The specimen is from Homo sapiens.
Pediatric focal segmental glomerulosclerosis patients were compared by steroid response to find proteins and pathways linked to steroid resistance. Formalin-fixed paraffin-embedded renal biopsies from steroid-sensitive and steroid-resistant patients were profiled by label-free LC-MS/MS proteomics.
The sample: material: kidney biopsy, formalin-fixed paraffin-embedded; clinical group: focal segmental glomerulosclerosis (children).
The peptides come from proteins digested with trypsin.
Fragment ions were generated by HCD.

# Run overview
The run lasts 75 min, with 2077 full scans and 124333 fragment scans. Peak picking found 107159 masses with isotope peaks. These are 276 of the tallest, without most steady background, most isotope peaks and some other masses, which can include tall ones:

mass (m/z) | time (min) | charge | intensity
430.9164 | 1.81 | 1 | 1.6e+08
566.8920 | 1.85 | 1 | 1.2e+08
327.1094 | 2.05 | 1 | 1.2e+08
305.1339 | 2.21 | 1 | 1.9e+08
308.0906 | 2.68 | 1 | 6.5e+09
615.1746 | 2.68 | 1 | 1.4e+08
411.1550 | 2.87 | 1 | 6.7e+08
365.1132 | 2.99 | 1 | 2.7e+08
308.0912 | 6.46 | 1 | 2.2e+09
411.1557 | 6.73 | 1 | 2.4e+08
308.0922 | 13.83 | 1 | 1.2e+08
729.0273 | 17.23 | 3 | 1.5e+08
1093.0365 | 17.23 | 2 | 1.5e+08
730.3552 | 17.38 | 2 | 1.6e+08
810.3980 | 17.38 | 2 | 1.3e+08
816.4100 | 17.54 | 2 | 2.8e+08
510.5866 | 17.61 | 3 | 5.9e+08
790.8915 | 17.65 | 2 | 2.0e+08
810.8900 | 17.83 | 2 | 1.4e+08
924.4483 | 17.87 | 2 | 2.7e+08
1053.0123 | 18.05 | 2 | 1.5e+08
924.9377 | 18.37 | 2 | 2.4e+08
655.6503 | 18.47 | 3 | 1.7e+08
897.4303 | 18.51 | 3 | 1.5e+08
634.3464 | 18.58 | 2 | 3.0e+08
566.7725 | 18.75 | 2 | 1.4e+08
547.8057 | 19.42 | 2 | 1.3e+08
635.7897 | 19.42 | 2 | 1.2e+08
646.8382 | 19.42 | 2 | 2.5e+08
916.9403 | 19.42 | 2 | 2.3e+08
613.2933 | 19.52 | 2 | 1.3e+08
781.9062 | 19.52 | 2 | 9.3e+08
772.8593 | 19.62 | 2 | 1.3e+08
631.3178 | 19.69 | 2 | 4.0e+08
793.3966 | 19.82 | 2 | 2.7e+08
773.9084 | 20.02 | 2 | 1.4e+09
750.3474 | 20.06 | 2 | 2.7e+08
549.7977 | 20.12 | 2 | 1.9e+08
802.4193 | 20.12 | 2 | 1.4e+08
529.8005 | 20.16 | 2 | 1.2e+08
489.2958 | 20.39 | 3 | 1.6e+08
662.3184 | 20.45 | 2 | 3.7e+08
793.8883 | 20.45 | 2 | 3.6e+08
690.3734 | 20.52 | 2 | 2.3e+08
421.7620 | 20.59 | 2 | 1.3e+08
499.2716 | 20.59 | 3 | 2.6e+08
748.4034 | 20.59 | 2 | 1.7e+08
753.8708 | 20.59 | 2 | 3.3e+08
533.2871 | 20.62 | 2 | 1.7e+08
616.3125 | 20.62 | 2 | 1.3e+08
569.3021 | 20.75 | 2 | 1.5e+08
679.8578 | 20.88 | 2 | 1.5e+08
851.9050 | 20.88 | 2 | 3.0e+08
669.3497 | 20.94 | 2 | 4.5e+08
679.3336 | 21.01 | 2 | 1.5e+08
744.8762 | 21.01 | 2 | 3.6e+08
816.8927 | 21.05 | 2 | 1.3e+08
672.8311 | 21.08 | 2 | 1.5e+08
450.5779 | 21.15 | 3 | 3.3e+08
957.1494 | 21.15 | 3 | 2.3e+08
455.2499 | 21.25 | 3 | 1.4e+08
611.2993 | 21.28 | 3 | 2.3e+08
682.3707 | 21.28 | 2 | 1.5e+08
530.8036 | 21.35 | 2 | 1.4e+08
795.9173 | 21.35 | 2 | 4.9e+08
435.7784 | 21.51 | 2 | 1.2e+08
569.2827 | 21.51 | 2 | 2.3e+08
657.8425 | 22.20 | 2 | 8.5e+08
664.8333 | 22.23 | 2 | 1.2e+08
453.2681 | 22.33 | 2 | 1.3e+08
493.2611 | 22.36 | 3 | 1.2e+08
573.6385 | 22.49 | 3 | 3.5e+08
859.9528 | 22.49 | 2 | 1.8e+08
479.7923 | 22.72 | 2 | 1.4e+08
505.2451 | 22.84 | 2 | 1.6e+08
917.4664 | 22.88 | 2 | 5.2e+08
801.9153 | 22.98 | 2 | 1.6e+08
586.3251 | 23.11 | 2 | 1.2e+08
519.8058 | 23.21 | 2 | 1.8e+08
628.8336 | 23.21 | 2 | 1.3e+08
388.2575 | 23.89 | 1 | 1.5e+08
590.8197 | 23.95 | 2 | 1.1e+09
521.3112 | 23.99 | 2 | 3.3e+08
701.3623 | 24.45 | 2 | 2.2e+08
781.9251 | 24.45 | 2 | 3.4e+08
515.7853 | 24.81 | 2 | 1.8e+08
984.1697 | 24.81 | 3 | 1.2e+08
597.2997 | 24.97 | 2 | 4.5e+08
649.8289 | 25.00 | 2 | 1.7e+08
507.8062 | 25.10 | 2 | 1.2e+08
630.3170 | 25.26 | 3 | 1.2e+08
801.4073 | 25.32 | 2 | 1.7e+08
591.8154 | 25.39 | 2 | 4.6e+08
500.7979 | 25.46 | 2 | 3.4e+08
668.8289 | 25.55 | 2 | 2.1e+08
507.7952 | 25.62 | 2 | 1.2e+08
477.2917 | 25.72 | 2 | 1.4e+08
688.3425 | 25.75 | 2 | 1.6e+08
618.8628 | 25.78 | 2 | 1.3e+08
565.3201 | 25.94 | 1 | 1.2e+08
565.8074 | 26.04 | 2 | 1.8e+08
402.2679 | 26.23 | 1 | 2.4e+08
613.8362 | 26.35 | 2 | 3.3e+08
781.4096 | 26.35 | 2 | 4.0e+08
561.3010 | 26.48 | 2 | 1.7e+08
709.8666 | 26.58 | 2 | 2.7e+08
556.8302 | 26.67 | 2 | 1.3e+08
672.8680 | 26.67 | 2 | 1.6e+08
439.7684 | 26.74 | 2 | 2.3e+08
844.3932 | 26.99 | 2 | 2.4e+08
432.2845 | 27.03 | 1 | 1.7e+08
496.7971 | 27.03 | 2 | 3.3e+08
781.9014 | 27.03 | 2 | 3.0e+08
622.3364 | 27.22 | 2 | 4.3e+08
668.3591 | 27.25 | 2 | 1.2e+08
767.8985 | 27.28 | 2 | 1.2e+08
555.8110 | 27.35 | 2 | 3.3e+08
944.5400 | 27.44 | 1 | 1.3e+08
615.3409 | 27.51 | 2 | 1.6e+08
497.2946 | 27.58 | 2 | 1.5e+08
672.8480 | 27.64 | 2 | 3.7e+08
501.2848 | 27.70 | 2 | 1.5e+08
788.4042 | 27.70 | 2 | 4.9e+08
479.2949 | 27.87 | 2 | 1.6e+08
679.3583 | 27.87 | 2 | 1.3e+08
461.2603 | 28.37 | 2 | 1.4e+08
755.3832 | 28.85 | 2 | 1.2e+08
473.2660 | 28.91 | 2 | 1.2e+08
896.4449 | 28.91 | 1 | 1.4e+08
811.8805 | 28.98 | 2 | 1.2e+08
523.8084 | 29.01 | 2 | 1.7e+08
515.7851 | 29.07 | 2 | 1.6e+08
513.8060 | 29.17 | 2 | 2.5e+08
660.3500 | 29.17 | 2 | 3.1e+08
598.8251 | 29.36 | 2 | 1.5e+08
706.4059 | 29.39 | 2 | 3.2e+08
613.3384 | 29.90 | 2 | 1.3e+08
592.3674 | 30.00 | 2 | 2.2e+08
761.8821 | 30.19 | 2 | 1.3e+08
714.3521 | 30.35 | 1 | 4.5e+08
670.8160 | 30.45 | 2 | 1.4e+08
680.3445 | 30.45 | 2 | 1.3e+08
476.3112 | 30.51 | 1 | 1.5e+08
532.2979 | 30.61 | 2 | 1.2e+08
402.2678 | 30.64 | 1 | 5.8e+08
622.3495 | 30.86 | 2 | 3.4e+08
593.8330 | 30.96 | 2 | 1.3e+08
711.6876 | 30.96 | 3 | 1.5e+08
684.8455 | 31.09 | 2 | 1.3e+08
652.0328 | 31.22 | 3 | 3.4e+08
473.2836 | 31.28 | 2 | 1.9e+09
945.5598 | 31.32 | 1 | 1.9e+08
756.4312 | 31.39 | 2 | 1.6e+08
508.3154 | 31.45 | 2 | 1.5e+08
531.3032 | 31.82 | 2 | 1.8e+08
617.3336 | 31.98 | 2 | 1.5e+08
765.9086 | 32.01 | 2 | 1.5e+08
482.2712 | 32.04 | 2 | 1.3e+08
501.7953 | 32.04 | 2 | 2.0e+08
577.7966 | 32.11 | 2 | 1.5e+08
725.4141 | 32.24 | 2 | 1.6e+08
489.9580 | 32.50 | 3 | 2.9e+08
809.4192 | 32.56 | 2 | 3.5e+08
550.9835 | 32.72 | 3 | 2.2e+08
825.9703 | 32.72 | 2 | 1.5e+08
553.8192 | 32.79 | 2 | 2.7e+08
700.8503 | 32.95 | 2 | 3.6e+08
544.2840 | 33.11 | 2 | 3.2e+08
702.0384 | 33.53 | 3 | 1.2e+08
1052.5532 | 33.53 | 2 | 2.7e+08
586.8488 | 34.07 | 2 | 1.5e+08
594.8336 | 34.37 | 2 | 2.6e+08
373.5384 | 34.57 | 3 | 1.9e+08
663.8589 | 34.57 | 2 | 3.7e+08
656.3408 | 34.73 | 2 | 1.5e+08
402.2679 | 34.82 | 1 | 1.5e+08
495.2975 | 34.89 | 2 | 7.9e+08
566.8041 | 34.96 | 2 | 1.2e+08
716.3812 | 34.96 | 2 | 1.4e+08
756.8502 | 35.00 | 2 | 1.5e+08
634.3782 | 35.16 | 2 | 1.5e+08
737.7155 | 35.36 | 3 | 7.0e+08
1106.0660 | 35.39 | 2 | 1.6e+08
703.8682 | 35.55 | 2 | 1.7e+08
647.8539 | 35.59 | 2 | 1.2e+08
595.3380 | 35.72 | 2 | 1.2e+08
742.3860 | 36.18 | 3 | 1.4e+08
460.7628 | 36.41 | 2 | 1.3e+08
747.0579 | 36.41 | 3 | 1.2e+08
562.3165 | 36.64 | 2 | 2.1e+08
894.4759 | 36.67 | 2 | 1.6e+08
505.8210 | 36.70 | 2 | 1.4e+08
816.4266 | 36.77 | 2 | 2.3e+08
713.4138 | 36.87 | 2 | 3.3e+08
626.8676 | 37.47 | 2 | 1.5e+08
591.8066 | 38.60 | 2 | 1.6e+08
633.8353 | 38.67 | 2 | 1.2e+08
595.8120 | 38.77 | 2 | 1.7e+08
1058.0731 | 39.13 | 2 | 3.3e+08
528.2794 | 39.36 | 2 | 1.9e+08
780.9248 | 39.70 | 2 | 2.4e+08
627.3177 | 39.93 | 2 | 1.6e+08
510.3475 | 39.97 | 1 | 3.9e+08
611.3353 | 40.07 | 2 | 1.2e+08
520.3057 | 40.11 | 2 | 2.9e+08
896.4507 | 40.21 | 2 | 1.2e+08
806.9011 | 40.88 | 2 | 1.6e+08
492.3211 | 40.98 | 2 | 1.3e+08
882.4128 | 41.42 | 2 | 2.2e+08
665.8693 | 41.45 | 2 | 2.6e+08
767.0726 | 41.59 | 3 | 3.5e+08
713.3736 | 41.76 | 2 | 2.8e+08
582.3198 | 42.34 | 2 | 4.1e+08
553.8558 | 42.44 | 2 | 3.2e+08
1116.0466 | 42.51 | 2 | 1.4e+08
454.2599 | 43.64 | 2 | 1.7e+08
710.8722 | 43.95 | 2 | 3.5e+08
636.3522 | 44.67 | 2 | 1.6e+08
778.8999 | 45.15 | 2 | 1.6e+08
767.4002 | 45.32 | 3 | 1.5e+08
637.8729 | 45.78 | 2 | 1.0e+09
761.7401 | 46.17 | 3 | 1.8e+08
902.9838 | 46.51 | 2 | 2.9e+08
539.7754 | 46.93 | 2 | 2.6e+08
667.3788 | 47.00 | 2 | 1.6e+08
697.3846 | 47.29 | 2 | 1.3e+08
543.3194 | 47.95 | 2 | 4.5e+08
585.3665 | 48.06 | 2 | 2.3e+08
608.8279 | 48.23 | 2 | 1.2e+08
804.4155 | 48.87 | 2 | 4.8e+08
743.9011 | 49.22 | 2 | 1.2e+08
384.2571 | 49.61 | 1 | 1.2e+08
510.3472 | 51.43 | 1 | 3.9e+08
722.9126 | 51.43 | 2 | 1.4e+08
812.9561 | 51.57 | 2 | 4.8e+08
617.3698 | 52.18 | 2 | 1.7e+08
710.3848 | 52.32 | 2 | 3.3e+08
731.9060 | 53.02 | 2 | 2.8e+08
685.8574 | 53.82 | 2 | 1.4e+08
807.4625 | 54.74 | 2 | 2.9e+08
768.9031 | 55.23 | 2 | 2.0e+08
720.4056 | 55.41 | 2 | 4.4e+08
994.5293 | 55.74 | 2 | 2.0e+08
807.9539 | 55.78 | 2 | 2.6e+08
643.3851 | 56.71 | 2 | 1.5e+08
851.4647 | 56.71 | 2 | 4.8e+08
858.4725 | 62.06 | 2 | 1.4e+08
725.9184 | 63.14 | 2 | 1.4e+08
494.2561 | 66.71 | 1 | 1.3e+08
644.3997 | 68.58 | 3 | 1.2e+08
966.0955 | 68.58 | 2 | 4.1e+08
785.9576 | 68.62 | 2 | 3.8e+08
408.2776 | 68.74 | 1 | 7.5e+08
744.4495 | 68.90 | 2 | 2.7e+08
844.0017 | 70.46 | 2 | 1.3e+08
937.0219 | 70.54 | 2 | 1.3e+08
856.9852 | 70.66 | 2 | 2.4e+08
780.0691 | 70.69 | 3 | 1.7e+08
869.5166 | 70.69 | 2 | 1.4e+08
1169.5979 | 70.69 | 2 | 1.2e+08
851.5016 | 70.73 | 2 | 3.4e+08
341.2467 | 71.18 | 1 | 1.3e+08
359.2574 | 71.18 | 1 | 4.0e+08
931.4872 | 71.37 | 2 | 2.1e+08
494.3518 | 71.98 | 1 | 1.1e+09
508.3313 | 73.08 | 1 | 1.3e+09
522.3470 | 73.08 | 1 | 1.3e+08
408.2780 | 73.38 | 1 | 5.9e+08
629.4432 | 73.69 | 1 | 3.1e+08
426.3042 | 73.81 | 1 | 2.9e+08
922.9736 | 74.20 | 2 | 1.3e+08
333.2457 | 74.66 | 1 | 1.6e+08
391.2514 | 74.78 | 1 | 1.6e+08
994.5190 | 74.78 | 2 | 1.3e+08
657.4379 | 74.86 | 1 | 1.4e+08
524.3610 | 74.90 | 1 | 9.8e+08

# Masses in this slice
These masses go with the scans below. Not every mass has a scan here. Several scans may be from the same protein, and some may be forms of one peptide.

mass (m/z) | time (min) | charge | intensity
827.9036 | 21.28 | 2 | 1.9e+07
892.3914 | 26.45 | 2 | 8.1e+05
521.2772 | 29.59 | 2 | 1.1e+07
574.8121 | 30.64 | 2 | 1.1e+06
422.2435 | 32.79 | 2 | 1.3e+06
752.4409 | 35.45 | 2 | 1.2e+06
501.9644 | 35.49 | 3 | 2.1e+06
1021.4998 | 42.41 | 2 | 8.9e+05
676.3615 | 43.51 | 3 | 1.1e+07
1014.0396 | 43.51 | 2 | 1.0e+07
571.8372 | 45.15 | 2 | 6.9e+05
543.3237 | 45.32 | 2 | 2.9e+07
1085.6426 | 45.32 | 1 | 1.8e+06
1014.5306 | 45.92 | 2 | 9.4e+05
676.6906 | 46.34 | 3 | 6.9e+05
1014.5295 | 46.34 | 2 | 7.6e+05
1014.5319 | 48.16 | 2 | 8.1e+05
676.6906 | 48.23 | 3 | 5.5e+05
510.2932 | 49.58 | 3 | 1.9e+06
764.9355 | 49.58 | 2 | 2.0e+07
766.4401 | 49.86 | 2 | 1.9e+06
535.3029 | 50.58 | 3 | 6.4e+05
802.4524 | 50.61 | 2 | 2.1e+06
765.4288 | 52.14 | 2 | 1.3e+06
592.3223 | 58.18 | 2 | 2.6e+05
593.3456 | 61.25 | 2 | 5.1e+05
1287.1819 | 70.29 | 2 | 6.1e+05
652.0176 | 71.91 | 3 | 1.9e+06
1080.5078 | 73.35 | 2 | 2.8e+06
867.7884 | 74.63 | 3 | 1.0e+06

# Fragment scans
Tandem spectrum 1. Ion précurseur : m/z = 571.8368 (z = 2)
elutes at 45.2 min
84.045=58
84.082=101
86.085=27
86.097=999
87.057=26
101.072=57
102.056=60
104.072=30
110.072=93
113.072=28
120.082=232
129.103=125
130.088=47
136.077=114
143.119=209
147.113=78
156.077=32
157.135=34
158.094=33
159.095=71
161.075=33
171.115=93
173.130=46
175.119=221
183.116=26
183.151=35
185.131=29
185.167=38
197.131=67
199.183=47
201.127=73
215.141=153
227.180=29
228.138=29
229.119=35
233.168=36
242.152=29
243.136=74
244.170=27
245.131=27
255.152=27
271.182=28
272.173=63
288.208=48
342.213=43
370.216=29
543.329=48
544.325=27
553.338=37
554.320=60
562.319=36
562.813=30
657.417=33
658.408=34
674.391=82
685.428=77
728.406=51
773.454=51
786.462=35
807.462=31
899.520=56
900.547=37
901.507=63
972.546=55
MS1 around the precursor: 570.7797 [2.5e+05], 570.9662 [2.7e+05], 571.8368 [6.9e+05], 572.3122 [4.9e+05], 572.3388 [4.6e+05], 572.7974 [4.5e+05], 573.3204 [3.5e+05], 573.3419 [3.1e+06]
Peptide matches:
  GLAGAVSE[Carbamidomethyl]LLR, probability 70%
From: Talin-1 (TLN1, Q9Y490), if the peptide is right
Ions assigned:
- y1, 175.119
- y2, 288.208
- y5, 674.391
- y6, 773.454
- y8, 901.507
- y9, 972.546
- y10++, 543.329
- b2, 171.115
- b3, 242.152
- b5, 370.216
- y1-NH3, 158.094
- y2-NH3, 271.182
- a2, 143.119
- int(LA-CO), 157.135
- int(LA), 185.131
- int(LL-CO), 199.183
- int(LL), 227.180
- int(GAV), 228.138
- imm(L/I), 86.097

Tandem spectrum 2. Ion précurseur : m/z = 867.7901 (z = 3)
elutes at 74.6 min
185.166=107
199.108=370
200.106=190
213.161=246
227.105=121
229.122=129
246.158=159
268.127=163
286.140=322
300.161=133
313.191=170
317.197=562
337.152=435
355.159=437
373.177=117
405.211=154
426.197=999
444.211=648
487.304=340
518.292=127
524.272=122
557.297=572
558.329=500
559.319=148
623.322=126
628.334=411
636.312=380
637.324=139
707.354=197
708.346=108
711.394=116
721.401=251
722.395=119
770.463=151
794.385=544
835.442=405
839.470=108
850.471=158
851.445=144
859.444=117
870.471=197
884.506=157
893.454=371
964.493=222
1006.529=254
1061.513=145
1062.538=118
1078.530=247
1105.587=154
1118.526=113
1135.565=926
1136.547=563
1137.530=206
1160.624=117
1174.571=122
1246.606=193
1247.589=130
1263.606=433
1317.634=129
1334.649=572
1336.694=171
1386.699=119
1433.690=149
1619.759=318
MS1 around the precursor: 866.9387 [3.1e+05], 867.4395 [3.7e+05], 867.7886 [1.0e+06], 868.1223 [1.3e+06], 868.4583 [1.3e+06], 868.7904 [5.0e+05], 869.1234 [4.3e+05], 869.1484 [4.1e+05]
Peptide matches:
  [Formyl]-AVSSAIAQLLGEVAQGNENYAGIAAR, probability 90%
From: Talin-1 (TLN1, Q9Y490)
Ions assigned:
- y2, 246.158
- y3, 317.197
- y5, 487.304
- y6, 558.329
- y7, 721.401
- y8, 835.442
- y9, 964.493
- y10, 1078.530
- y11, 1135.565
- y12, 1263.606
- y13, 1334.649
- y14, 1433.690
- y16, 1619.759
- b2, 199.108
- b3, 286.140
- b4, 373.177
- b5, 444.211
- b6, 557.297
- b7, 628.334
- y3-NH3, 300.161
- y10-NH3, 1061.513
- y11-NH3, 1118.526
- y13-NH3, 1317.634
- y14-H2O++, 708.346
- b3-H2O, 268.127
- b4-H2O, 355.159
- b5-H2O, 426.197
- b9-H2O, 851.445
- int(AQ), 200.106

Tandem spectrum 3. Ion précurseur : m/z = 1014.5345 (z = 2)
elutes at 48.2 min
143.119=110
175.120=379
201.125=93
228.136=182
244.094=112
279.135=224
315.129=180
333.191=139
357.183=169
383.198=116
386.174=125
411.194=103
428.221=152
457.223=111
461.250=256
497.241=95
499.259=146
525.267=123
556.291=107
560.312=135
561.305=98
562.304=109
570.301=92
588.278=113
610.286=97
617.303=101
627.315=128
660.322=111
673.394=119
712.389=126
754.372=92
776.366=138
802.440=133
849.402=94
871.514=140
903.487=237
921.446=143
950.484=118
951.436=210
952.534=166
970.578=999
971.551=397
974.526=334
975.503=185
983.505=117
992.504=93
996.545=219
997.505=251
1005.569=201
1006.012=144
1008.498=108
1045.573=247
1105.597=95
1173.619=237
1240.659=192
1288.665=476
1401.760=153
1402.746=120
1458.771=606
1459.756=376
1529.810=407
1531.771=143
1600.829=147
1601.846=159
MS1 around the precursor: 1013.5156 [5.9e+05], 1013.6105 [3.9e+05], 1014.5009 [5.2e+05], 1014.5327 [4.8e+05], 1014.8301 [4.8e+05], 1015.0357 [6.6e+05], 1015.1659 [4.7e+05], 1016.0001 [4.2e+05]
Peptide matches:
  LNEAAAGLN[Deamidated]QAATELVQASR, probability 95%
  LNEAAAGLNQ[Deamidated]AATELVQASR, probability 5%
The fragments leave the site open.
From: Talin-1 (TLN1, Q9Y490)
Ions assigned under the best match:
- y1, 175.120
- y3, 333.191
- y4, 461.250
- y5, 560.312
- y6, 673.394
- y7, 802.440
- y8, 903.487
- y9, 974.526
- y10, 1045.573
- y11, 1173.619
- y12, 1288.665
- y13, 1401.760
- y14, 1458.771
- y15, 1529.810
- y16, 1600.829
- b2, 228.136
- b3, 357.183
- b4, 428.221
- b5, 499.259
- b6, 570.301
- b7, 627.315
- b10, 983.505
- b4-NH3, 411.194
- b7-NH3, 610.286
- precursor-NH3++, 1006.012
- int(NE), 244.094

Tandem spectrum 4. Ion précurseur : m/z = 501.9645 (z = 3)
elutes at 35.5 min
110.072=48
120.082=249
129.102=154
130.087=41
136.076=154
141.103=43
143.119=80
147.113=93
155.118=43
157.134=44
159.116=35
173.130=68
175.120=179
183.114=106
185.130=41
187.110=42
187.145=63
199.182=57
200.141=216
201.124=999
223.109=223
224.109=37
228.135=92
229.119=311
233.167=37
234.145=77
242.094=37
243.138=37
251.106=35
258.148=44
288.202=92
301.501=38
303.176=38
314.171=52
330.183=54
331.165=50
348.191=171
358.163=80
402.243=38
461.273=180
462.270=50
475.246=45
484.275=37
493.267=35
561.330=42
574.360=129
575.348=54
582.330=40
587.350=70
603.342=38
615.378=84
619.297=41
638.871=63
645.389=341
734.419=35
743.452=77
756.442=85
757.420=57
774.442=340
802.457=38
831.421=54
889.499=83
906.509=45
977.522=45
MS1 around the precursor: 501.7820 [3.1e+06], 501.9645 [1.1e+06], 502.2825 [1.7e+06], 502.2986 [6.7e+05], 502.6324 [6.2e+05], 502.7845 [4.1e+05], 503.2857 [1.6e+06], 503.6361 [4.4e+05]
Peptide matches:
  NLLSVAYKNVVGAR, probability 99%
From: 14-3-3 protein zeta/delta (YWHAZ, P63104) (or a close relative)
Ions assigned:
- y1, 175.120
- y3, 303.176
- y4, 402.243
- y7, 743.452
- y8, 906.509
- y11++, 582.330
- y12++, 638.871
- b2, 228.135
- b8, 889.499
- a2, 200.141
- imm(Y), 136.076

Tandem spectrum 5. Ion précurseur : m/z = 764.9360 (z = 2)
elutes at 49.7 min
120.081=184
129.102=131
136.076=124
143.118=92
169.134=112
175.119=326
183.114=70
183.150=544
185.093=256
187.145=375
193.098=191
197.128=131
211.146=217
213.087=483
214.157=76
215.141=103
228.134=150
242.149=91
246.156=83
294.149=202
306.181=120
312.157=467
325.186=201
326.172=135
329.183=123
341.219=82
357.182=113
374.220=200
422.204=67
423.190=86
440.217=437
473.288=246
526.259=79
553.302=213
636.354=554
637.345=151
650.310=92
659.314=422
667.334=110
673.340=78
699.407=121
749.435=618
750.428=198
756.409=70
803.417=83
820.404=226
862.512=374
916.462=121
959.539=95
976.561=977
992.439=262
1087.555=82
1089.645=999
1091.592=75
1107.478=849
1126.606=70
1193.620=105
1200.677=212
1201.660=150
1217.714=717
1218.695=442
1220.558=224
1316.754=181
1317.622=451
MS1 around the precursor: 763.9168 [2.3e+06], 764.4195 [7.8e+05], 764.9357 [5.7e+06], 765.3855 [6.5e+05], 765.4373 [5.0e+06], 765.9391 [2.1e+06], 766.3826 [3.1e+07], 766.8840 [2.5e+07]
Peptide matches:
  DPVQLNLLYVQAR, probability 99%
From: Talin-1 (TLN1, Q9Y490) (or a close relative)
Ions assigned:
- y1, 175.119
- y2, 246.156
- y3, 374.220
- y4, 473.288
- y5, 636.354
- y6, 749.435
- y7, 862.512
- y8, 976.561
- y9, 1089.645
- y10, 1217.714
- y11, 1316.754
- b2, 213.087
- b3, 312.157
- b4, 440.217
- b5, 553.302
- b6, 667.334
- y3-NH3, 357.182
- y8-NH3, 959.539
- y10-NH3, 1200.677
- b3-H2O, 294.149
- b4-H2O, 422.204
- b4-NH3, 423.190
- b6-NH3, 650.310
- a2, 185.093
- precursor-NH3++, 756.409
- int(PV-CO), 169.134
- int(PV), 197.128
- int(QL-CO), 214.157
- int(VQ), 228.134
- int(QL), 242.149
- int(PVQ), 325.186
- int(VQL), 341.219
- imm(Y), 136.076

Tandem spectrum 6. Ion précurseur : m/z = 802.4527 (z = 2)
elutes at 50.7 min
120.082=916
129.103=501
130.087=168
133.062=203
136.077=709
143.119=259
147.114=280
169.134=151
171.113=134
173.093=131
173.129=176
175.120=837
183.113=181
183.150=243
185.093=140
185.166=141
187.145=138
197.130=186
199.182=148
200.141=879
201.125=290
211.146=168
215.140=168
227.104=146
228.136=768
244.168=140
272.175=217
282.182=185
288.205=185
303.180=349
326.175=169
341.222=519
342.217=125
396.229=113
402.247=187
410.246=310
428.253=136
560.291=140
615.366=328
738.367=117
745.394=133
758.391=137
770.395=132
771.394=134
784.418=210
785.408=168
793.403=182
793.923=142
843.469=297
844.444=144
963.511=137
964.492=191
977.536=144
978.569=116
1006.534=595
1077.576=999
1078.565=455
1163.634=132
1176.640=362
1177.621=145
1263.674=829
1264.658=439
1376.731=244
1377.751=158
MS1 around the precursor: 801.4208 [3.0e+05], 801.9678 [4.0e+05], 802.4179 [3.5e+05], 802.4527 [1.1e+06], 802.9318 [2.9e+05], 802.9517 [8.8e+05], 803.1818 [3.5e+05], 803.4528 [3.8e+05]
Against scan 4, this peptide measures about 100.02 Da heavier. The peaks in common include scan 4's b2, y1, y3 and y4. Moved by the same mass: that scan's y7 to 843.469, y8 to 1006.534.
Peptide matches:
  NLLSVAYK[Succinyl]NVVGAR, probability 90%
From: 14-3-3 protein zeta/delta (YWHAZ, P63104) (or a close relative)
Ions assigned:
- y1, 175.120
- y3, 303.180
- y4, 402.247
- y6, 615.366
- y7, 843.469
- y8, 1006.534
- y9, 1077.576
- y10, 1176.640
- y11, 1263.674
- b2, 228.136
- b3, 341.222
- b4, 428.253
- b4-H2O, 410.246
- a2, 200.141
- precursor-NH3++, 793.923
- int(VA-CO), 143.119
- int(VA), 171.113
- int(LS-CO), 173.129
- int(LS-H2O), 183.113
- int(LS), 201.125
- imm(Y), 136.077

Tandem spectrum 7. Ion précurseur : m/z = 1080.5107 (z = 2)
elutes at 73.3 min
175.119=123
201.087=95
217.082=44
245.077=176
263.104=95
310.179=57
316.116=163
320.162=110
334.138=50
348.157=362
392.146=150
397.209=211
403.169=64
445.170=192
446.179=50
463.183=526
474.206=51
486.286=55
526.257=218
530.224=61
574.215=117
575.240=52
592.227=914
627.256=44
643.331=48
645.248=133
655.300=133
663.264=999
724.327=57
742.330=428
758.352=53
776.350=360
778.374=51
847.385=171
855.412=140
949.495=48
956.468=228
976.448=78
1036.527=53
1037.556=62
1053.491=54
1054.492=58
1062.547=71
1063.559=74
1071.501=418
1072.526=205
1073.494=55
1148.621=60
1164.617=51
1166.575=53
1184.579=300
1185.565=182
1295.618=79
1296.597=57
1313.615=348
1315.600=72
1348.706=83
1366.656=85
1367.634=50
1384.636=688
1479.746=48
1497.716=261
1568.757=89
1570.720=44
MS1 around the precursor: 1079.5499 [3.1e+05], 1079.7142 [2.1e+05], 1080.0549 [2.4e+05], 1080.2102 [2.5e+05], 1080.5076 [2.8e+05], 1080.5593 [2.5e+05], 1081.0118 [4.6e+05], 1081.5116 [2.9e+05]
Peptide matches:
  [Formyl]-TAFDEAIAELDTLSEESYK, probability 90%
From: 14-3-3 protein zeta/delta (YWHAZ, P63104)
Ions assigned:
- y2, 310.179
- y3, 397.209
- y4, 526.257
- y5, 655.300
- y6, 742.330
- y7, 855.412
- y8, 956.468
- y9, 1071.501
- y10, 1184.579
- y11, 1313.615
- y12, 1384.636
- y13, 1497.716
- y14, 1568.757
- b2, 201.087
- b3, 348.157
- b4, 463.183
- b5, 592.227
- b6, 663.264
- b7, 776.350
- b8, 847.385
- y6-H2O, 724.327
- y9-H2O, 1053.491
- y10-H2O, 1166.575
- y11-H2O, 1295.618
- y11-NH3, 1296.597
- y12-H2O, 1366.656
- y12-NH3, 1367.634
- y13-H2O, 1479.746
- b4-H2O, 445.170
- b5-H2O, 574.215
- b6-H2O, 645.248
- a3, 320.162
- int(DT), 217.082
- int(DE), 245.077
- int(FD), 263.104
- int(DEA), 316.116
- int(FDE), 392.146
- y9-H2O isotope, 1054.492

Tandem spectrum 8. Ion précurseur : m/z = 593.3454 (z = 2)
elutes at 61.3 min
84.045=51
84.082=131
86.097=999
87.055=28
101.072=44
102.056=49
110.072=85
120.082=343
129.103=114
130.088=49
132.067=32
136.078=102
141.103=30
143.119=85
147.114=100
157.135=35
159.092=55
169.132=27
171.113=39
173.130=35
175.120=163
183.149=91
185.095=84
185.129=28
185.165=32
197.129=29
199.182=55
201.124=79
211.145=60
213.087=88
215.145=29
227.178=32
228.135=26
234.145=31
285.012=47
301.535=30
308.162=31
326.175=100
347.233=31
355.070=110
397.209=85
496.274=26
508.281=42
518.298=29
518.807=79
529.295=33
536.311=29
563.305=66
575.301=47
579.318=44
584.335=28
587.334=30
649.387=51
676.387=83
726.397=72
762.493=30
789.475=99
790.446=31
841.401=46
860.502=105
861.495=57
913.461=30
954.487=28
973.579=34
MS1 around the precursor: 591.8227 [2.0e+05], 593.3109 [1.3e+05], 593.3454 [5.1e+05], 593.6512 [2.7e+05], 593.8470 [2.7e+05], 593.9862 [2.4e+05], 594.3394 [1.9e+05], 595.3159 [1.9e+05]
Peptide matches:
  DPLAILSEISK, probability 99%
From: Cdc42-interacting protein 4 (TRIP10, Q15642)
Ions assigned:
- y1, 147.114
- y2, 234.145
- y3, 347.233
- y5, 563.305
- y6, 676.387
- y7, 789.475
- y8, 860.502
- y9, 973.579
- b2, 213.087
- b3, 326.175
- b4, 397.209
- y1-H2O, 129.103
- y1-NH3, 130.088
- b3-H2O, 308.162
- a2, 185.095
- precursor-H2O++, 584.335
- int(LA-CO), 157.135
- int(LS-CO), 173.130
- int(PL-CO), 183.149
- int(LA), 185.129
- int(IL-CO), 199.182
- int(LS), 201.124
- int(PL), 211.145
- int(IL), 227.178
- imm(E-H2O), 84.045
- imm(K-NH3), 84.082
- imm(L/I), 86.097
- imm(E), 102.056

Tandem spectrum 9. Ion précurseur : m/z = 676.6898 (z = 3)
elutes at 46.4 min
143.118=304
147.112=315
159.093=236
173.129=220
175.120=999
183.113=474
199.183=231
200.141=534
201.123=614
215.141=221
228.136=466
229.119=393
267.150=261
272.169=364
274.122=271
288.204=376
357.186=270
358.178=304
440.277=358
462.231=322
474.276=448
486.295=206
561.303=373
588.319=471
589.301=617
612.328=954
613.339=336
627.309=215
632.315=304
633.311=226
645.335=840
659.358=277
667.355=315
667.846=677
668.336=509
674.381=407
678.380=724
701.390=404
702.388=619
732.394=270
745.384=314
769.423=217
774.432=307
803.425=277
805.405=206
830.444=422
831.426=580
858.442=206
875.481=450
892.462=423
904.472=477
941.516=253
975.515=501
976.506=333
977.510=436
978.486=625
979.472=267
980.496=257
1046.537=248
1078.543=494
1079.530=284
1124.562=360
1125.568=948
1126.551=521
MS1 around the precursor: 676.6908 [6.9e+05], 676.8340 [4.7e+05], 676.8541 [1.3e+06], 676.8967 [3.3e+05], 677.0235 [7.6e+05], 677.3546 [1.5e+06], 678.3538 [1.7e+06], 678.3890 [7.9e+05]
Same neutral mass as scan 3, at another charge, but 2 min earlier. A modification may sit on another residue here, which would move the fragments between the two sites. Recurring here: scan 3's b2, b7 and y1.
Peptide matches:
  LNEAAAGLNQAATELVQ[Deamidated]ASR, probability 95%
From: Talin-1 (TLN1, Q9Y490)
Ions assigned:
- y1, 175.120
- y4, 462.231
- y5, 561.303
- y6, 674.381
- y7, 803.425
- y8, 904.472
- y9, 975.515
- y10, 1046.537
- b2, 228.136
- b7, 627.309
- b12, 1124.562
- y18-NH3++, 892.462
- a2, 200.141

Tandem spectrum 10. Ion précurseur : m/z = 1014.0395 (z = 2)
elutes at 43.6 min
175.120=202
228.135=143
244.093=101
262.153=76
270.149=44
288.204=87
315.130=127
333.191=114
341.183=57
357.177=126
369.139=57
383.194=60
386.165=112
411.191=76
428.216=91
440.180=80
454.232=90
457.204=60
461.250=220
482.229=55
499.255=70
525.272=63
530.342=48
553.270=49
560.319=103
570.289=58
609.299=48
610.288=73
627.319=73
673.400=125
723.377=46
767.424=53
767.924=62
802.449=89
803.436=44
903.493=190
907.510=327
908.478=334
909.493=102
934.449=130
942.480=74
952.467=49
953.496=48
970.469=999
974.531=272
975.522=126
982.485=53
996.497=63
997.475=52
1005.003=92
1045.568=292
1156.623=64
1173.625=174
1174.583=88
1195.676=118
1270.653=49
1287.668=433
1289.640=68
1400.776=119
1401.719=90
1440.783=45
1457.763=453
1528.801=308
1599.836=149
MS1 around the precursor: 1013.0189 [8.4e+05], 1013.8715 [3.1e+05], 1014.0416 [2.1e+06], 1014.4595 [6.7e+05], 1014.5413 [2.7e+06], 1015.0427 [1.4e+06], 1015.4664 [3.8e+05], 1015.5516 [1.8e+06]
Compared with scan 9, this peptide measures about 0.98 Da lighter. The peaks in common include scan 9's b2, b7 and y1. Shifted by that mass: scan 9's y4 to 461.250, y5 to 560.319, y6 to 673.400, y7 to 802.449, y8 to 903.493.
Peptide matches:
  LNEAAAGLNQAATELVQASR, probability 98%
From: Talin-1 (TLN1, Q9Y490)
Ions assigned:
- y1, 175.120
- y2, 262.153
- y3, 333.191
- y4, 461.250
- y5, 560.319
- y6, 673.400
- y7, 802.449
- y8, 903.493
- y9, 974.531
- y10, 1045.568
- y11, 1173.625
- y12, 1287.668
- y13, 1400.776
- y14, 1457.763
- y15, 1528.801
- y16, 1599.836
- b2, 228.135
- b3, 357.177
- b4, 428.216
- b5, 499.255
- b6, 570.289
- b7, 627.319
- b10, 982.485
- y12-NH3, 1270.653
- b4-NH3, 411.191
- b5-NH3, 482.229
- b6-NH3, 553.270
- b7-H2O, 609.299
- b7-NH3, 610.288
- b8-NH3, 723.377
- int(NE), 244.093
- int(NEA), 315.130

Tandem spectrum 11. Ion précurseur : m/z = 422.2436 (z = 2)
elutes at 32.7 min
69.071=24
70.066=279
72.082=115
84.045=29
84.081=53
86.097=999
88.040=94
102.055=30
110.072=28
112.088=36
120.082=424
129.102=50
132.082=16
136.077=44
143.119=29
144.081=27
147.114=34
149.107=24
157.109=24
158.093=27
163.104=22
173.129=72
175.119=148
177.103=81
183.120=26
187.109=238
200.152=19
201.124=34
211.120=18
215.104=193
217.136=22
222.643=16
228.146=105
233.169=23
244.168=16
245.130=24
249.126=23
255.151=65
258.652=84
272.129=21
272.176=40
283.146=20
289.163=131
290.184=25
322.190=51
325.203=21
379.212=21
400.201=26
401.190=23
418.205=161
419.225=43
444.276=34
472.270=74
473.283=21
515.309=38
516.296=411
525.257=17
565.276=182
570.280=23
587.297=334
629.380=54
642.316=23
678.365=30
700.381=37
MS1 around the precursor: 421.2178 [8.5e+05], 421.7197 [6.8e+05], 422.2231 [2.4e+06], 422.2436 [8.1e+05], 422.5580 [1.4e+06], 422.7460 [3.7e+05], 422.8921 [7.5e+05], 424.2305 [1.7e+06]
Peptide matches: unassigned
Some peaks fit a peptide that may have been co-isolated: RAPFDLFENR, 3+, precursor 422.22. Ions: y1 175.119, b2 228.146, y2 289.163, y3 418.205, b4 472.270, y4 565.276, b5 587.297, b6 700.381

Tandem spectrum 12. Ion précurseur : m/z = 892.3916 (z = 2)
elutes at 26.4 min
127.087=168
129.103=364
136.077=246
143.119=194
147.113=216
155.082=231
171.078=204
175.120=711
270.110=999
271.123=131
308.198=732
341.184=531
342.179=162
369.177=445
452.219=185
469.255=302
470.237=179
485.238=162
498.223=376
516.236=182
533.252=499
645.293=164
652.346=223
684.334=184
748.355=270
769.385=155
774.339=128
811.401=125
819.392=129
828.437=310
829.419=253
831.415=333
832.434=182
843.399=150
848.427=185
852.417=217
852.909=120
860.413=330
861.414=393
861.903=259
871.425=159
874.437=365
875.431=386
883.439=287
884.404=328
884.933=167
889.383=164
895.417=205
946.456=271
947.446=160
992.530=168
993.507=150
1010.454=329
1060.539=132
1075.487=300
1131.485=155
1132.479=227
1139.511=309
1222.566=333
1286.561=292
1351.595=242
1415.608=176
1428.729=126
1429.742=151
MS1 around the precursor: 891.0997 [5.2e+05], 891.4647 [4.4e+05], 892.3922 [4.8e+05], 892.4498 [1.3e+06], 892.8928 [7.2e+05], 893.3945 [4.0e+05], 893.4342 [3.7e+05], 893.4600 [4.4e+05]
Peptide matches:
  PGDVEFEDFSQPM[Oxidation]NR, probability 65%
  PGDVEFEDFSQP[Oxidation]MNR, probability 35%
The fragments leave the site open.
From: Cdc42-interacting protein 4 (TRIP10, Q15642)
Ions assigned under the best match:
- y1, 175.120
- y4, 533.252
- y6, 748.355
- y7, 895.417
- y8, 1010.454
- y9, 1139.511
- y10, 1286.561
- y11, 1415.608
- b2, 155.082
- b3, 270.110
- b4, 369.177
- b5, 498.223
- b6, 645.293
- b7, 774.339
- b8, 889.383
- y4-CH4SO, 469.255
- y4-NH3, 516.236
- y7-CH4SO, 831.415
- y9-CH4SO, 1075.487
- y10-CH4SO, 1222.566
- y11-CH4SO, 1351.595
- a2, 127.087
- a4, 341.184

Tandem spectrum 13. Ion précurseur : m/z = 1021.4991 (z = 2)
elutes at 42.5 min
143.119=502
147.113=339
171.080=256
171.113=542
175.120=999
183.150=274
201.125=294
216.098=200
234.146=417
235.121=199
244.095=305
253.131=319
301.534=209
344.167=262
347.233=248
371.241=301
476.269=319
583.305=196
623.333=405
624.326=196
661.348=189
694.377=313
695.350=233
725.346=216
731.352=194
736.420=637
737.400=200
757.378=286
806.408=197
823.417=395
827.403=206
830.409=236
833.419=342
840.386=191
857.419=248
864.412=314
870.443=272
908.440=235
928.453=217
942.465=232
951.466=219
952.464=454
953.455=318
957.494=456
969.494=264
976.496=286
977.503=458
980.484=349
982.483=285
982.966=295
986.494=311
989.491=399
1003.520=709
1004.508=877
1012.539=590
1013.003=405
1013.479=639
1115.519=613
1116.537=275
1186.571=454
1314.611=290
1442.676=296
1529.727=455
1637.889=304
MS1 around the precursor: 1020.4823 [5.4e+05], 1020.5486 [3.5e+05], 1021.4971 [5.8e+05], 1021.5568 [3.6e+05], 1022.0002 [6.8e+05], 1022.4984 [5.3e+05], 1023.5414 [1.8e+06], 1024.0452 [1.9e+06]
Peptide matches:
  GIVDQSQQAYQ[Deamidated]EAFEISK, probability 99%
From: 14-3-3 protein zeta/delta (YWHAZ, P63104)
Ions assigned:
- y1, 147.113
- y2, 234.146
- y3, 347.233
- y4, 476.269
- y5, 623.333
- y6, 694.377
- y7, 823.417
- y8, 952.464
- y9, 1115.519
- y10, 1186.571
- y11, 1314.611
- y12, 1442.676
- y13, 1529.727
- b2, 171.113
- y7-NH3, 806.408
- a2, 143.119

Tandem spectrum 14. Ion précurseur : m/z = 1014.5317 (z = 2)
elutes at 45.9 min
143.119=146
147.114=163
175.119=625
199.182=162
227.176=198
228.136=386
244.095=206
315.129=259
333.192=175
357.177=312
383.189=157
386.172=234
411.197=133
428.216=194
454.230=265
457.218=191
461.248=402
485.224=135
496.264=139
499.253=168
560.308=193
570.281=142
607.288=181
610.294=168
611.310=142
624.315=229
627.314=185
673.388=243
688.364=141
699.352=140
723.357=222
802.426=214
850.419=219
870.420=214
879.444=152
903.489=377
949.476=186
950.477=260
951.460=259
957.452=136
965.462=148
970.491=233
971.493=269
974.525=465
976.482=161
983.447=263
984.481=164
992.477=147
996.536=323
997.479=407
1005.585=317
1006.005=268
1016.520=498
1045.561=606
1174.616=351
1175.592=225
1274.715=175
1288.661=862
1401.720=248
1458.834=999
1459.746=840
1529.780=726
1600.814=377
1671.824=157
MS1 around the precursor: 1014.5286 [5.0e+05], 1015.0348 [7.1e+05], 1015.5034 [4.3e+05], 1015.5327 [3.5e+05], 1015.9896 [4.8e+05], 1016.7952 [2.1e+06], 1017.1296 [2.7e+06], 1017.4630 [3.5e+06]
Same neutral mass as scan 9, in a different charge state and at about the same time. A modification may sit on another residue here, which would move the fragments between the two sites. Recurring here: that scan's b2, b7 and y1.
Peptide matches:
  LNEAAAGLNQ[Deamidated]AATELVQASR, probability 95%
From: Talin-1 (TLN1, Q9Y490)
Ions assigned:
- y1, 175.119
- y3, 333.192
- y4, 461.248
- y5, 560.308
- y6, 673.388
- y7, 802.426
- y8, 903.489
- y9, 974.525
- y10, 1045.561
- y11, 1174.616
- y12, 1288.661
- y13, 1401.720
- y15, 1529.780
- y16, 1600.814
- b2, 228.136
- b3, 357.177
- b4, 428.216
- b5, 499.253
- b6, 570.281
- b7, 627.314
- y19-NH3++, 949.476
- b7-NH3, 610.294
- b8-NH3, 723.357
- b10-H2O, 965.462
- precursor-NH3++, 1006.005
- int(NE), 244.095
- int(NEA), 315.129

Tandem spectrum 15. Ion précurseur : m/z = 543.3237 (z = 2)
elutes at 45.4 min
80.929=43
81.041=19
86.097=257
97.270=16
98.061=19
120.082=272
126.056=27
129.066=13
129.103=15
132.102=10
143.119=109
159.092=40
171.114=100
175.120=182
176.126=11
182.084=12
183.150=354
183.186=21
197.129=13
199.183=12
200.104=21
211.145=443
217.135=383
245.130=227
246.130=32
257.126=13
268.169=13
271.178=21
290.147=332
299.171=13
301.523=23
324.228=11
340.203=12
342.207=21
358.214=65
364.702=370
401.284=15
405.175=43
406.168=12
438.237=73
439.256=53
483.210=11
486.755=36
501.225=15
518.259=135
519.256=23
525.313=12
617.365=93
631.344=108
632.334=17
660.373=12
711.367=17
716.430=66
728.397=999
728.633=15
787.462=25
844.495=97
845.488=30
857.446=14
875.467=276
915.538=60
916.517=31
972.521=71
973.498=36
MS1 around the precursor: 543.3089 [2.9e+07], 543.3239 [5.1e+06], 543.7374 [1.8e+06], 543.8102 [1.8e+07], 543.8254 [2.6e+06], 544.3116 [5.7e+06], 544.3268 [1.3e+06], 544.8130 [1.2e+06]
Peptide matches:
  GLAGAVSELLR, probability 99%
From: Talin-1 (TLN1, Q9Y490)
Ions assigned:
- y1, 175.120
- y3, 401.284
- y5, 617.365
- y6, 716.430
- y7, 787.462
- y8, 844.495
- y9, 915.538
- b2, 171.114
- b4, 299.171
- y2-NH3, 271.178
- a2, 143.119
- imm(L/I), 86.097
Another precursor seems to contribute: LPFPIIDDR, 2+, precursor 543.31. Ions: b2 211.145, y2 290.147, b3 358.214, y3 405.175, y4 518.259, y5 631.344, y6 728.397, y7 875.467, y8 972.521

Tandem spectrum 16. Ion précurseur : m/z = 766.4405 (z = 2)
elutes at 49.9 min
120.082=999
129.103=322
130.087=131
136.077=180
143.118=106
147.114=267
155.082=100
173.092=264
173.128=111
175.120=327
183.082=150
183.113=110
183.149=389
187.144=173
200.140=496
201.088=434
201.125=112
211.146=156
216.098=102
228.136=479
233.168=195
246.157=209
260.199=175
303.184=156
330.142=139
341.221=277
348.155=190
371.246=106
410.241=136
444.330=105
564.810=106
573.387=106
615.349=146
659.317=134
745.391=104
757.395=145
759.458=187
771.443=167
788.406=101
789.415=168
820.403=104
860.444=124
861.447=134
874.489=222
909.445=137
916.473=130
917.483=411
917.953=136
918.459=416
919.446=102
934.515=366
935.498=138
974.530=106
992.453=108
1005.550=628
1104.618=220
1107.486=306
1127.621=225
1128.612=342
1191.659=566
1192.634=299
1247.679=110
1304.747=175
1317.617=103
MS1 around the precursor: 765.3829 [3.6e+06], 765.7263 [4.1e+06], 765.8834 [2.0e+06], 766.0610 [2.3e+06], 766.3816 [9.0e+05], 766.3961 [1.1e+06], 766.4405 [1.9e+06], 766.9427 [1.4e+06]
Against scan 4, this peptide measures about 27.99 Da heavier. Shared peaks include that scan's b2 and y1. Moved by the same mass: that scan's y7 to 771.443, y8 to 934.515.
Peptide matches:
  NLLSVAYK[Formyl]NVVGAR, probability 90%
From: 14-3-3 protein zeta/delta (YWHAZ, P63104) (or a close relative)
Ions assigned:
- y1, 175.120
- y2, 246.157
- y6, 615.349
- y7, 771.443
- y8, 934.515
- y9, 1005.550
- y10, 1104.618
- y11, 1191.659
- y12, 1304.747
- b2, 228.136
- b3, 341.221
- y8-NH3, 917.483
- b4-H2O, 410.241
- a2, 200.140
- imm(Y), 136.077

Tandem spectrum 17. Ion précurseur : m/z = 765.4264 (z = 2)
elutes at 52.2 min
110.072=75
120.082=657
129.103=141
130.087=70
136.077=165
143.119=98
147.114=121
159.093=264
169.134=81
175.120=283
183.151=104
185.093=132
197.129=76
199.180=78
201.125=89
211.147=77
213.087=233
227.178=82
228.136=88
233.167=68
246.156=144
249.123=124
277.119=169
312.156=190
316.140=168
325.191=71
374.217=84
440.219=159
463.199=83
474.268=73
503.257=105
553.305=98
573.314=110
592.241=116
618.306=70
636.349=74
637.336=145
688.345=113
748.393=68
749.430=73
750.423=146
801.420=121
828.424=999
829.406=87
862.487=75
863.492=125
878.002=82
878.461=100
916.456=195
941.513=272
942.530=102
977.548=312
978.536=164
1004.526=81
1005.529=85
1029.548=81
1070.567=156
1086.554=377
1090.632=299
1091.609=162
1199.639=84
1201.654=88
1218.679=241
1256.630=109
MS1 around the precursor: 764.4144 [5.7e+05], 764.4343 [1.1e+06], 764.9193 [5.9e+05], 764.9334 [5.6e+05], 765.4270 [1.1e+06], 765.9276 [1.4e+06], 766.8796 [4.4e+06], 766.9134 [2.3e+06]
Compared with scan 5, this peptide measures about 0.98 Da heavier. The peaks in common include scan 5's b2, b3, b4, b5, y1 and y2. Moved by the same mass: scan 5's y4 to 474.268, y5 to 637.336, y6 to 750.423, y7 to 863.492, y8 to 977.548.
Peptide matches:
  DPVQLNLLYVQ[Deamidated]AR, probability 75%
From: Talin-1 (TLN1, Q9Y490) (or a close relative), if the peptide is right
Ions assigned:
- y1, 175.120
- y2, 246.156
- y4, 474.268
- y5, 637.336
- y6, 750.423
- y7, 863.492
- y8, 977.548
- y9, 1090.632
- y10, 1218.679
- b2, 213.087
- b3, 312.156
- b4, 440.219
- b5, 553.305
- y10-NH3, 1201.654
- a2, 185.093
- int(PVQ), 325.191
- imm(Y), 136.077

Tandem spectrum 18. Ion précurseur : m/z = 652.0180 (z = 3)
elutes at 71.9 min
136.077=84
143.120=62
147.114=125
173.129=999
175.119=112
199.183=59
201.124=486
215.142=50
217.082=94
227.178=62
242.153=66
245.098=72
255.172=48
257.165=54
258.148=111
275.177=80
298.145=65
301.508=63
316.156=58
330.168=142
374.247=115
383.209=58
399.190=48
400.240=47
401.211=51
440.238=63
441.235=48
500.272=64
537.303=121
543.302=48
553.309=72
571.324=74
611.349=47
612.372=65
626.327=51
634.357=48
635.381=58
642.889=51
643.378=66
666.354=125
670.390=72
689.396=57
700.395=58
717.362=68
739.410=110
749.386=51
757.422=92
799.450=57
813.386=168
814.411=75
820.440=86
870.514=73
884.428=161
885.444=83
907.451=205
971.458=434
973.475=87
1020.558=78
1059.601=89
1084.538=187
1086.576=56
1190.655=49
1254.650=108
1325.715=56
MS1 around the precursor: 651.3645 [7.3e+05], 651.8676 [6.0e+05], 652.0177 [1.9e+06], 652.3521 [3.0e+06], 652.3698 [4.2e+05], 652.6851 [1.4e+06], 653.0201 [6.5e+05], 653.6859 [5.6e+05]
Peptide matches:
  SIVSELAGLLSAM[Oxidation]EYVQK, probability 99%
From: Signal transducer and activator of transcription 3 (STAT3, P40763)
Ions assigned:
- y1, 147.114
- y2, 275.177
- y3, 374.247
- y4, 537.303
- y5, 666.354
- y6, 813.386
- y7, 884.428
- y8, 971.458
- y9, 1084.538
- y11, 1254.650
- y12, 1325.715
- b2, 201.124
- b7, 700.395
- b8, 757.422
- b9, 870.514
- y2-H2O, 257.165
- y2-NH3, 258.148
- y6-CH4SO, 749.386
- y11-CH4SO, 1190.655
- b6-H2O, 611.349
- b8-H2O, 739.410
- a2, 173.129
- int(LL-CO), 199.183
- int(LL), 227.178
- int(LAG), 242.153
- int(VSE-H2O), 298.145
- int(VSE), 316.156
- int(SEL), 330.168
- imm(Y), 136.077

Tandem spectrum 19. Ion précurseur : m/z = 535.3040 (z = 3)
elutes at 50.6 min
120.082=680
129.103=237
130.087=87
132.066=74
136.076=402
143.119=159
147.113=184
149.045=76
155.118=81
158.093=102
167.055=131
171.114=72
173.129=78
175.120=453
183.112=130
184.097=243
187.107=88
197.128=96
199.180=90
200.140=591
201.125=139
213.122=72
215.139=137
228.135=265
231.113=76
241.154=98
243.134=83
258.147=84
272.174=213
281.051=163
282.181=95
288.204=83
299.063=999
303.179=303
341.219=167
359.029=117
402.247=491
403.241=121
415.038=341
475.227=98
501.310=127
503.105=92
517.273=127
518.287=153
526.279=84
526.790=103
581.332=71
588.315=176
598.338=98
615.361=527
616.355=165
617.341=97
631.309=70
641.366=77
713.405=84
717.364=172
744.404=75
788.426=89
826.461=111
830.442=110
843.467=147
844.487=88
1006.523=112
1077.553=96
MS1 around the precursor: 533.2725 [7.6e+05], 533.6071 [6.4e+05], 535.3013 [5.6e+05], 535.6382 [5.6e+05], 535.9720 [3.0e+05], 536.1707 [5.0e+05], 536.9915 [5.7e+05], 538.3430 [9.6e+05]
The same neutral mass as scan 6, in a different charge state and at about the same time. Shared peaks include scan 6's b2, b3, y1, y3, y4, y6, y7 and y8.
Peptide matches:
  NLLSVAYK[Succinyl]NVVGAR, probability 90%
From: 14-3-3 protein zeta/delta (YWHAZ, P63104) (or a close relative)
Ions assigned:
- y1, 175.120
- y3, 303.179
- y4, 402.247
- y5, 501.310
- y6, 615.361
- y7, 843.467
- y8, 1006.523
- b2, 228.135
- b3, 341.219
- y1-NH3, 158.093
- y6-NH3, 598.338
- b6-NH3, 581.332
- b7-NH3, 744.404
- a2, 200.140
- int(SVA), 258.147
- imm(Y), 136.076

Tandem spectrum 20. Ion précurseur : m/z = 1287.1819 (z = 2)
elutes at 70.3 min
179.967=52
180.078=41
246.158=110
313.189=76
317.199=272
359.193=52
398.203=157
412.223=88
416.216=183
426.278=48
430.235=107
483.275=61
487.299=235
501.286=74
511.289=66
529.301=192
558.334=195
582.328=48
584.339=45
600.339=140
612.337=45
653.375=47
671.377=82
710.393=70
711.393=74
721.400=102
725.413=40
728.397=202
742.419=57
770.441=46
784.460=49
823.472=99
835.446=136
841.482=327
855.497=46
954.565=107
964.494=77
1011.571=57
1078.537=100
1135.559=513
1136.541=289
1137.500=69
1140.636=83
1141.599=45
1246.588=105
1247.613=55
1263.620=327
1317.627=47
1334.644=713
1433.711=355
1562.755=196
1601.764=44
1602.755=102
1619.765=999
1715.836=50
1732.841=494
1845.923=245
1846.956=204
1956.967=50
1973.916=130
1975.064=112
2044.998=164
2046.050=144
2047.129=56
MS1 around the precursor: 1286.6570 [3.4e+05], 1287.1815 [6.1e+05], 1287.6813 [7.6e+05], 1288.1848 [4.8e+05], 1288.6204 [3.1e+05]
Against scan 2, the neutral mass is about 28.00 Da lighter. Shared peaks include that scan's y8, y9, y10, y11, y12, y13, y14 and y16. Shifted by that mass: scan 2's b5 to 416.216, b6 to 529.301, b7 to 600.339.
Peptide matches:
  AVSSAIAQLLGEVAQGNENYAGIAAR, probability 99%
From: Talin-1 (TLN1, Q9Y490)
Ions assigned:
- y2, 246.158
- y3, 317.199
- y5, 487.299
- y6, 558.334
- y7, 721.400
- y8, 835.446
- y9, 964.494
- y10, 1078.537
- y11, 1135.559
- y12, 1263.620
- y13, 1334.644
- y14, 1433.711
- y15, 1562.755
- y16, 1619.765
- y17, 1732.841
- y18, 1845.923
- b5, 416.216
- b6, 529.301
- b7, 600.339
- b8, 728.397
- b9, 841.482
- b10, 954.565
- b11, 1011.571
- b12, 1140.636
- y12-NH3, 1246.588
- y13-NH3, 1317.627
- y16-H2O, 1601.764
- y16-NH3, 1602.755
- y17-NH3, 1715.836
- y19-NH3, 1956.967
- b5-H2O, 398.203
- b6-H2O, 511.289
- b7-H2O, 582.328
- b8-H2O, 710.393
- b9-H2O, 823.472
- int(IAQ), 313.189
- int(SSAI), 359.193

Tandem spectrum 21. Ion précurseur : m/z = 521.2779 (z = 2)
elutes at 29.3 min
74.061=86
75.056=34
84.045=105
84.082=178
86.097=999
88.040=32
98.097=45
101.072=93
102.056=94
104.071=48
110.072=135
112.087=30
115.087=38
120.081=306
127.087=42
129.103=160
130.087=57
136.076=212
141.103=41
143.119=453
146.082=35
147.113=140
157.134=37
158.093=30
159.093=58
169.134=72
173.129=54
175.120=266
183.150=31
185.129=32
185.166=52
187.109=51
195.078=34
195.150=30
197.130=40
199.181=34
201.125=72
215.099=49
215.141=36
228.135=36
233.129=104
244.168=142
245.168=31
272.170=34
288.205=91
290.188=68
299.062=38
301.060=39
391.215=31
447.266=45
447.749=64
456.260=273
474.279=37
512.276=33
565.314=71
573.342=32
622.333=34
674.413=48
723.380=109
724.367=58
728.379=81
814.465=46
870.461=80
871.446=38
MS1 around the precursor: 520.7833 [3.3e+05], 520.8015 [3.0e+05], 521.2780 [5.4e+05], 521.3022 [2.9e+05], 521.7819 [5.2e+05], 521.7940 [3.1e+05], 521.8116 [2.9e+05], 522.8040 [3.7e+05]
Peptide matches:
  VDVYGFVSR, probability 98%
From: Receptor-type tyrosine-protein phosphatase alpha (PTPRA, P18433)
Ions assigned:
- y1, 175.120
- y5, 565.314
- y6, 728.379
- b2, 215.099
- y1-NH3, 158.093
- a2, 187.109
- precursor-H2O++, 512.276
- imm(D), 88.040
- imm(R-NH3), 112.087
- imm(F), 120.081
- imm(Y), 136.076

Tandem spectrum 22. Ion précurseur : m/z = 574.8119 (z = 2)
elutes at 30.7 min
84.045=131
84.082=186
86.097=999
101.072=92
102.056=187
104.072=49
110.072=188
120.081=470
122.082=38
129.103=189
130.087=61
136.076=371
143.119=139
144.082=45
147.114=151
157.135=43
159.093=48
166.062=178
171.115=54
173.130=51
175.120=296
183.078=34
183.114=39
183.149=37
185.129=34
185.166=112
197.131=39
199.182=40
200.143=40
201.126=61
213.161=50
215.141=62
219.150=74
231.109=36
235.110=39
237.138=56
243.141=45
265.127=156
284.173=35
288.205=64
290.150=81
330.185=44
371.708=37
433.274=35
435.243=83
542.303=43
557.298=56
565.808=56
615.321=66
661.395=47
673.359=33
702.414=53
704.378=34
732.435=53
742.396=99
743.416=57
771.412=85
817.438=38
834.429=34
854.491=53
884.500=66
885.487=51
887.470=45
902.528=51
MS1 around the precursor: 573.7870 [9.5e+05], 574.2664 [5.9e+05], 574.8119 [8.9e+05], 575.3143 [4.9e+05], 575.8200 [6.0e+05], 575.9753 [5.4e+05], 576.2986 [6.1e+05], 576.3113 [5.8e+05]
Peptide matches:
  [Formyl]-HVLGVPLDDR, probability 85%
From: Solute carrier family 2, facilitated glucose transporter member 2 (SLC2A2, P11168)
Ions assigned:
- y1, 175.120
- y2, 290.150
- y5, 615.321
- y7, 771.412
- y8, 884.500
- b1, 166.062
- b2, 265.127
- b4, 435.243
- a2, 237.138
- precursor-H2O++, 565.808
- imm(L/I), 86.097
- imm(H), 110.072

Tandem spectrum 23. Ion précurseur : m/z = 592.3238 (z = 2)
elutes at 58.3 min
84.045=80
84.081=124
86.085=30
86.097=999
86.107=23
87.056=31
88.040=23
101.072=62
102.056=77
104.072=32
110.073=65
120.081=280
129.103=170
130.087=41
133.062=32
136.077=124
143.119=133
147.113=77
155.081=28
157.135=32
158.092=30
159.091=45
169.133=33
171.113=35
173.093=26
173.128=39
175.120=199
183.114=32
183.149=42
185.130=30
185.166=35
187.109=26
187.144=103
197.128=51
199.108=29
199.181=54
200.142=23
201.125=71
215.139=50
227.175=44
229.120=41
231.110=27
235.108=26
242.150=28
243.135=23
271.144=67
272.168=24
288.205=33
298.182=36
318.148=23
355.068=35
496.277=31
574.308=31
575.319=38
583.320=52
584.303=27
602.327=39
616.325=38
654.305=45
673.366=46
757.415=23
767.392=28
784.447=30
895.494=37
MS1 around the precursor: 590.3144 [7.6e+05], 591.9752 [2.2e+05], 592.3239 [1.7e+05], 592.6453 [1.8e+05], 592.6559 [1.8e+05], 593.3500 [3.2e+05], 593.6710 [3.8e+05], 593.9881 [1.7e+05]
Peptide matches: no peptide assigned

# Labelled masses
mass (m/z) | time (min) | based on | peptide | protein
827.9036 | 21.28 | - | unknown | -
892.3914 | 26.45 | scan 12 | PGDVEFEDFSQPM[Oxidation]NR (site uncertain) | TRIP10
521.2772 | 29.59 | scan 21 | VDVYGFVSR | PTPRA
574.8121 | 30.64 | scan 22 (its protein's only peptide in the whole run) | [Formyl]-HVLGVPLDDR | SLC2A2 (rests on one peptide)
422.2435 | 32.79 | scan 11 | unknown | -
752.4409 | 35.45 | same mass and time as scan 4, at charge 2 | NLLSVAYKNVVGAR | YWHAZ (or a close relative)
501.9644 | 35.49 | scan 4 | NLLSVAYKNVVGAR | YWHAZ (or a close relative)
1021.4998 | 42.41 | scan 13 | GIVDQSQQAYQ[Deamidated]EAFEISK | YWHAZ
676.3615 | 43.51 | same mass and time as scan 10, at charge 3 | LNEAAAGLNQAATELVQASR | TLN1
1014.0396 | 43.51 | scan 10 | LNEAAAGLNQAATELVQASR | TLN1
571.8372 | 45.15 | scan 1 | GLAGAVSE[Carbamidomethyl]LLR (uncertain) | TLN1, if the peptide is right
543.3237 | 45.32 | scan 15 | GLAGAVSELLR | TLN1
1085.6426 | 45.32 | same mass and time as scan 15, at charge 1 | GLAGAVSELLR | TLN1
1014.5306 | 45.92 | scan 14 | LNEAAAGLNQ[Deamidated]AATELVQASR | TLN1
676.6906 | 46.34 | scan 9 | LNEAAAGLNQAATELVQ[Deamidated]ASR | TLN1
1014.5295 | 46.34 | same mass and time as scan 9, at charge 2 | LNEAAAGLNQAATELVQ[Deamidated]ASR | TLN1
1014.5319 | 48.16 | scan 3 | LNEAAAGLN[Deamidated]QAATELVQASR (site uncertain) | TLN1
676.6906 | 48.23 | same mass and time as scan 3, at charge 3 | LNEAAAGLN[Deamidated]QAATELVQASR (site uncertain) | TLN1
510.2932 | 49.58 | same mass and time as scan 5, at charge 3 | DPVQLNLLYVQAR | TLN1 (or a close relative)
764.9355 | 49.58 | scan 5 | DPVQLNLLYVQAR | TLN1 (or a close relative)
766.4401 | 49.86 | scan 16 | NLLSVAYK[Formyl]NVVGAR | YWHAZ (or a close relative)
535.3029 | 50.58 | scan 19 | NLLSVAYK[Succinyl]NVVGAR | YWHAZ (or a close relative)
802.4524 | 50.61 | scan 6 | NLLSVAYK[Succinyl]NVVGAR | YWHAZ (or a close relative)
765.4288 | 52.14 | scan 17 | DPVQLNLLYVQ[Deamidated]AR (uncertain) | TLN1 (or a close relative), if the peptide is right
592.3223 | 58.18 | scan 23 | unknown | -
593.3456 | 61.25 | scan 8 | DPLAILSEISK | TRIP10
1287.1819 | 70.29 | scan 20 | AVSSAIAQLLGEVAQGNENYAGIAAR | TLN1
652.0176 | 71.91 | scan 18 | SIVSELAGLLSAM[Oxidation]EYVQK | STAT3
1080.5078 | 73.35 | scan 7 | [Formyl]-TAFDEAIAELDTLSEESYK | YWHAZ
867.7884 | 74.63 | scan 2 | [Formyl]-AVSSAIAQLLGEVAQGNENYAGIAAR | TLN1

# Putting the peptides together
- Scans 2, 3, 5, 9, 10, 14, 15 and 20: 4 peptides of Talin-1 (TLN1, Q9Y490). These scans cover residues 208-220, 614-624, 1097-1122 and 1242-1261 of its 2541 residues. 1 of the peptides could also come from a close relative. Scans 1 and 17 may belong here too.
- Scans 4, 6, 7, 13, 16 and 19: 3 peptides of 14-3-3 protein zeta/delta (YWHAZ, P63104). These scans cover residues 42-55, 140-157 and 194-212 of its 245 residues. 1 of the peptides could also come from a close relative.
- Scans 8 and 12: 2 peptides of Cdc42-interacting protein 4 (TRIP10, Q15642). These scans cover residues 279-293 and 357-367 of its 601 residues.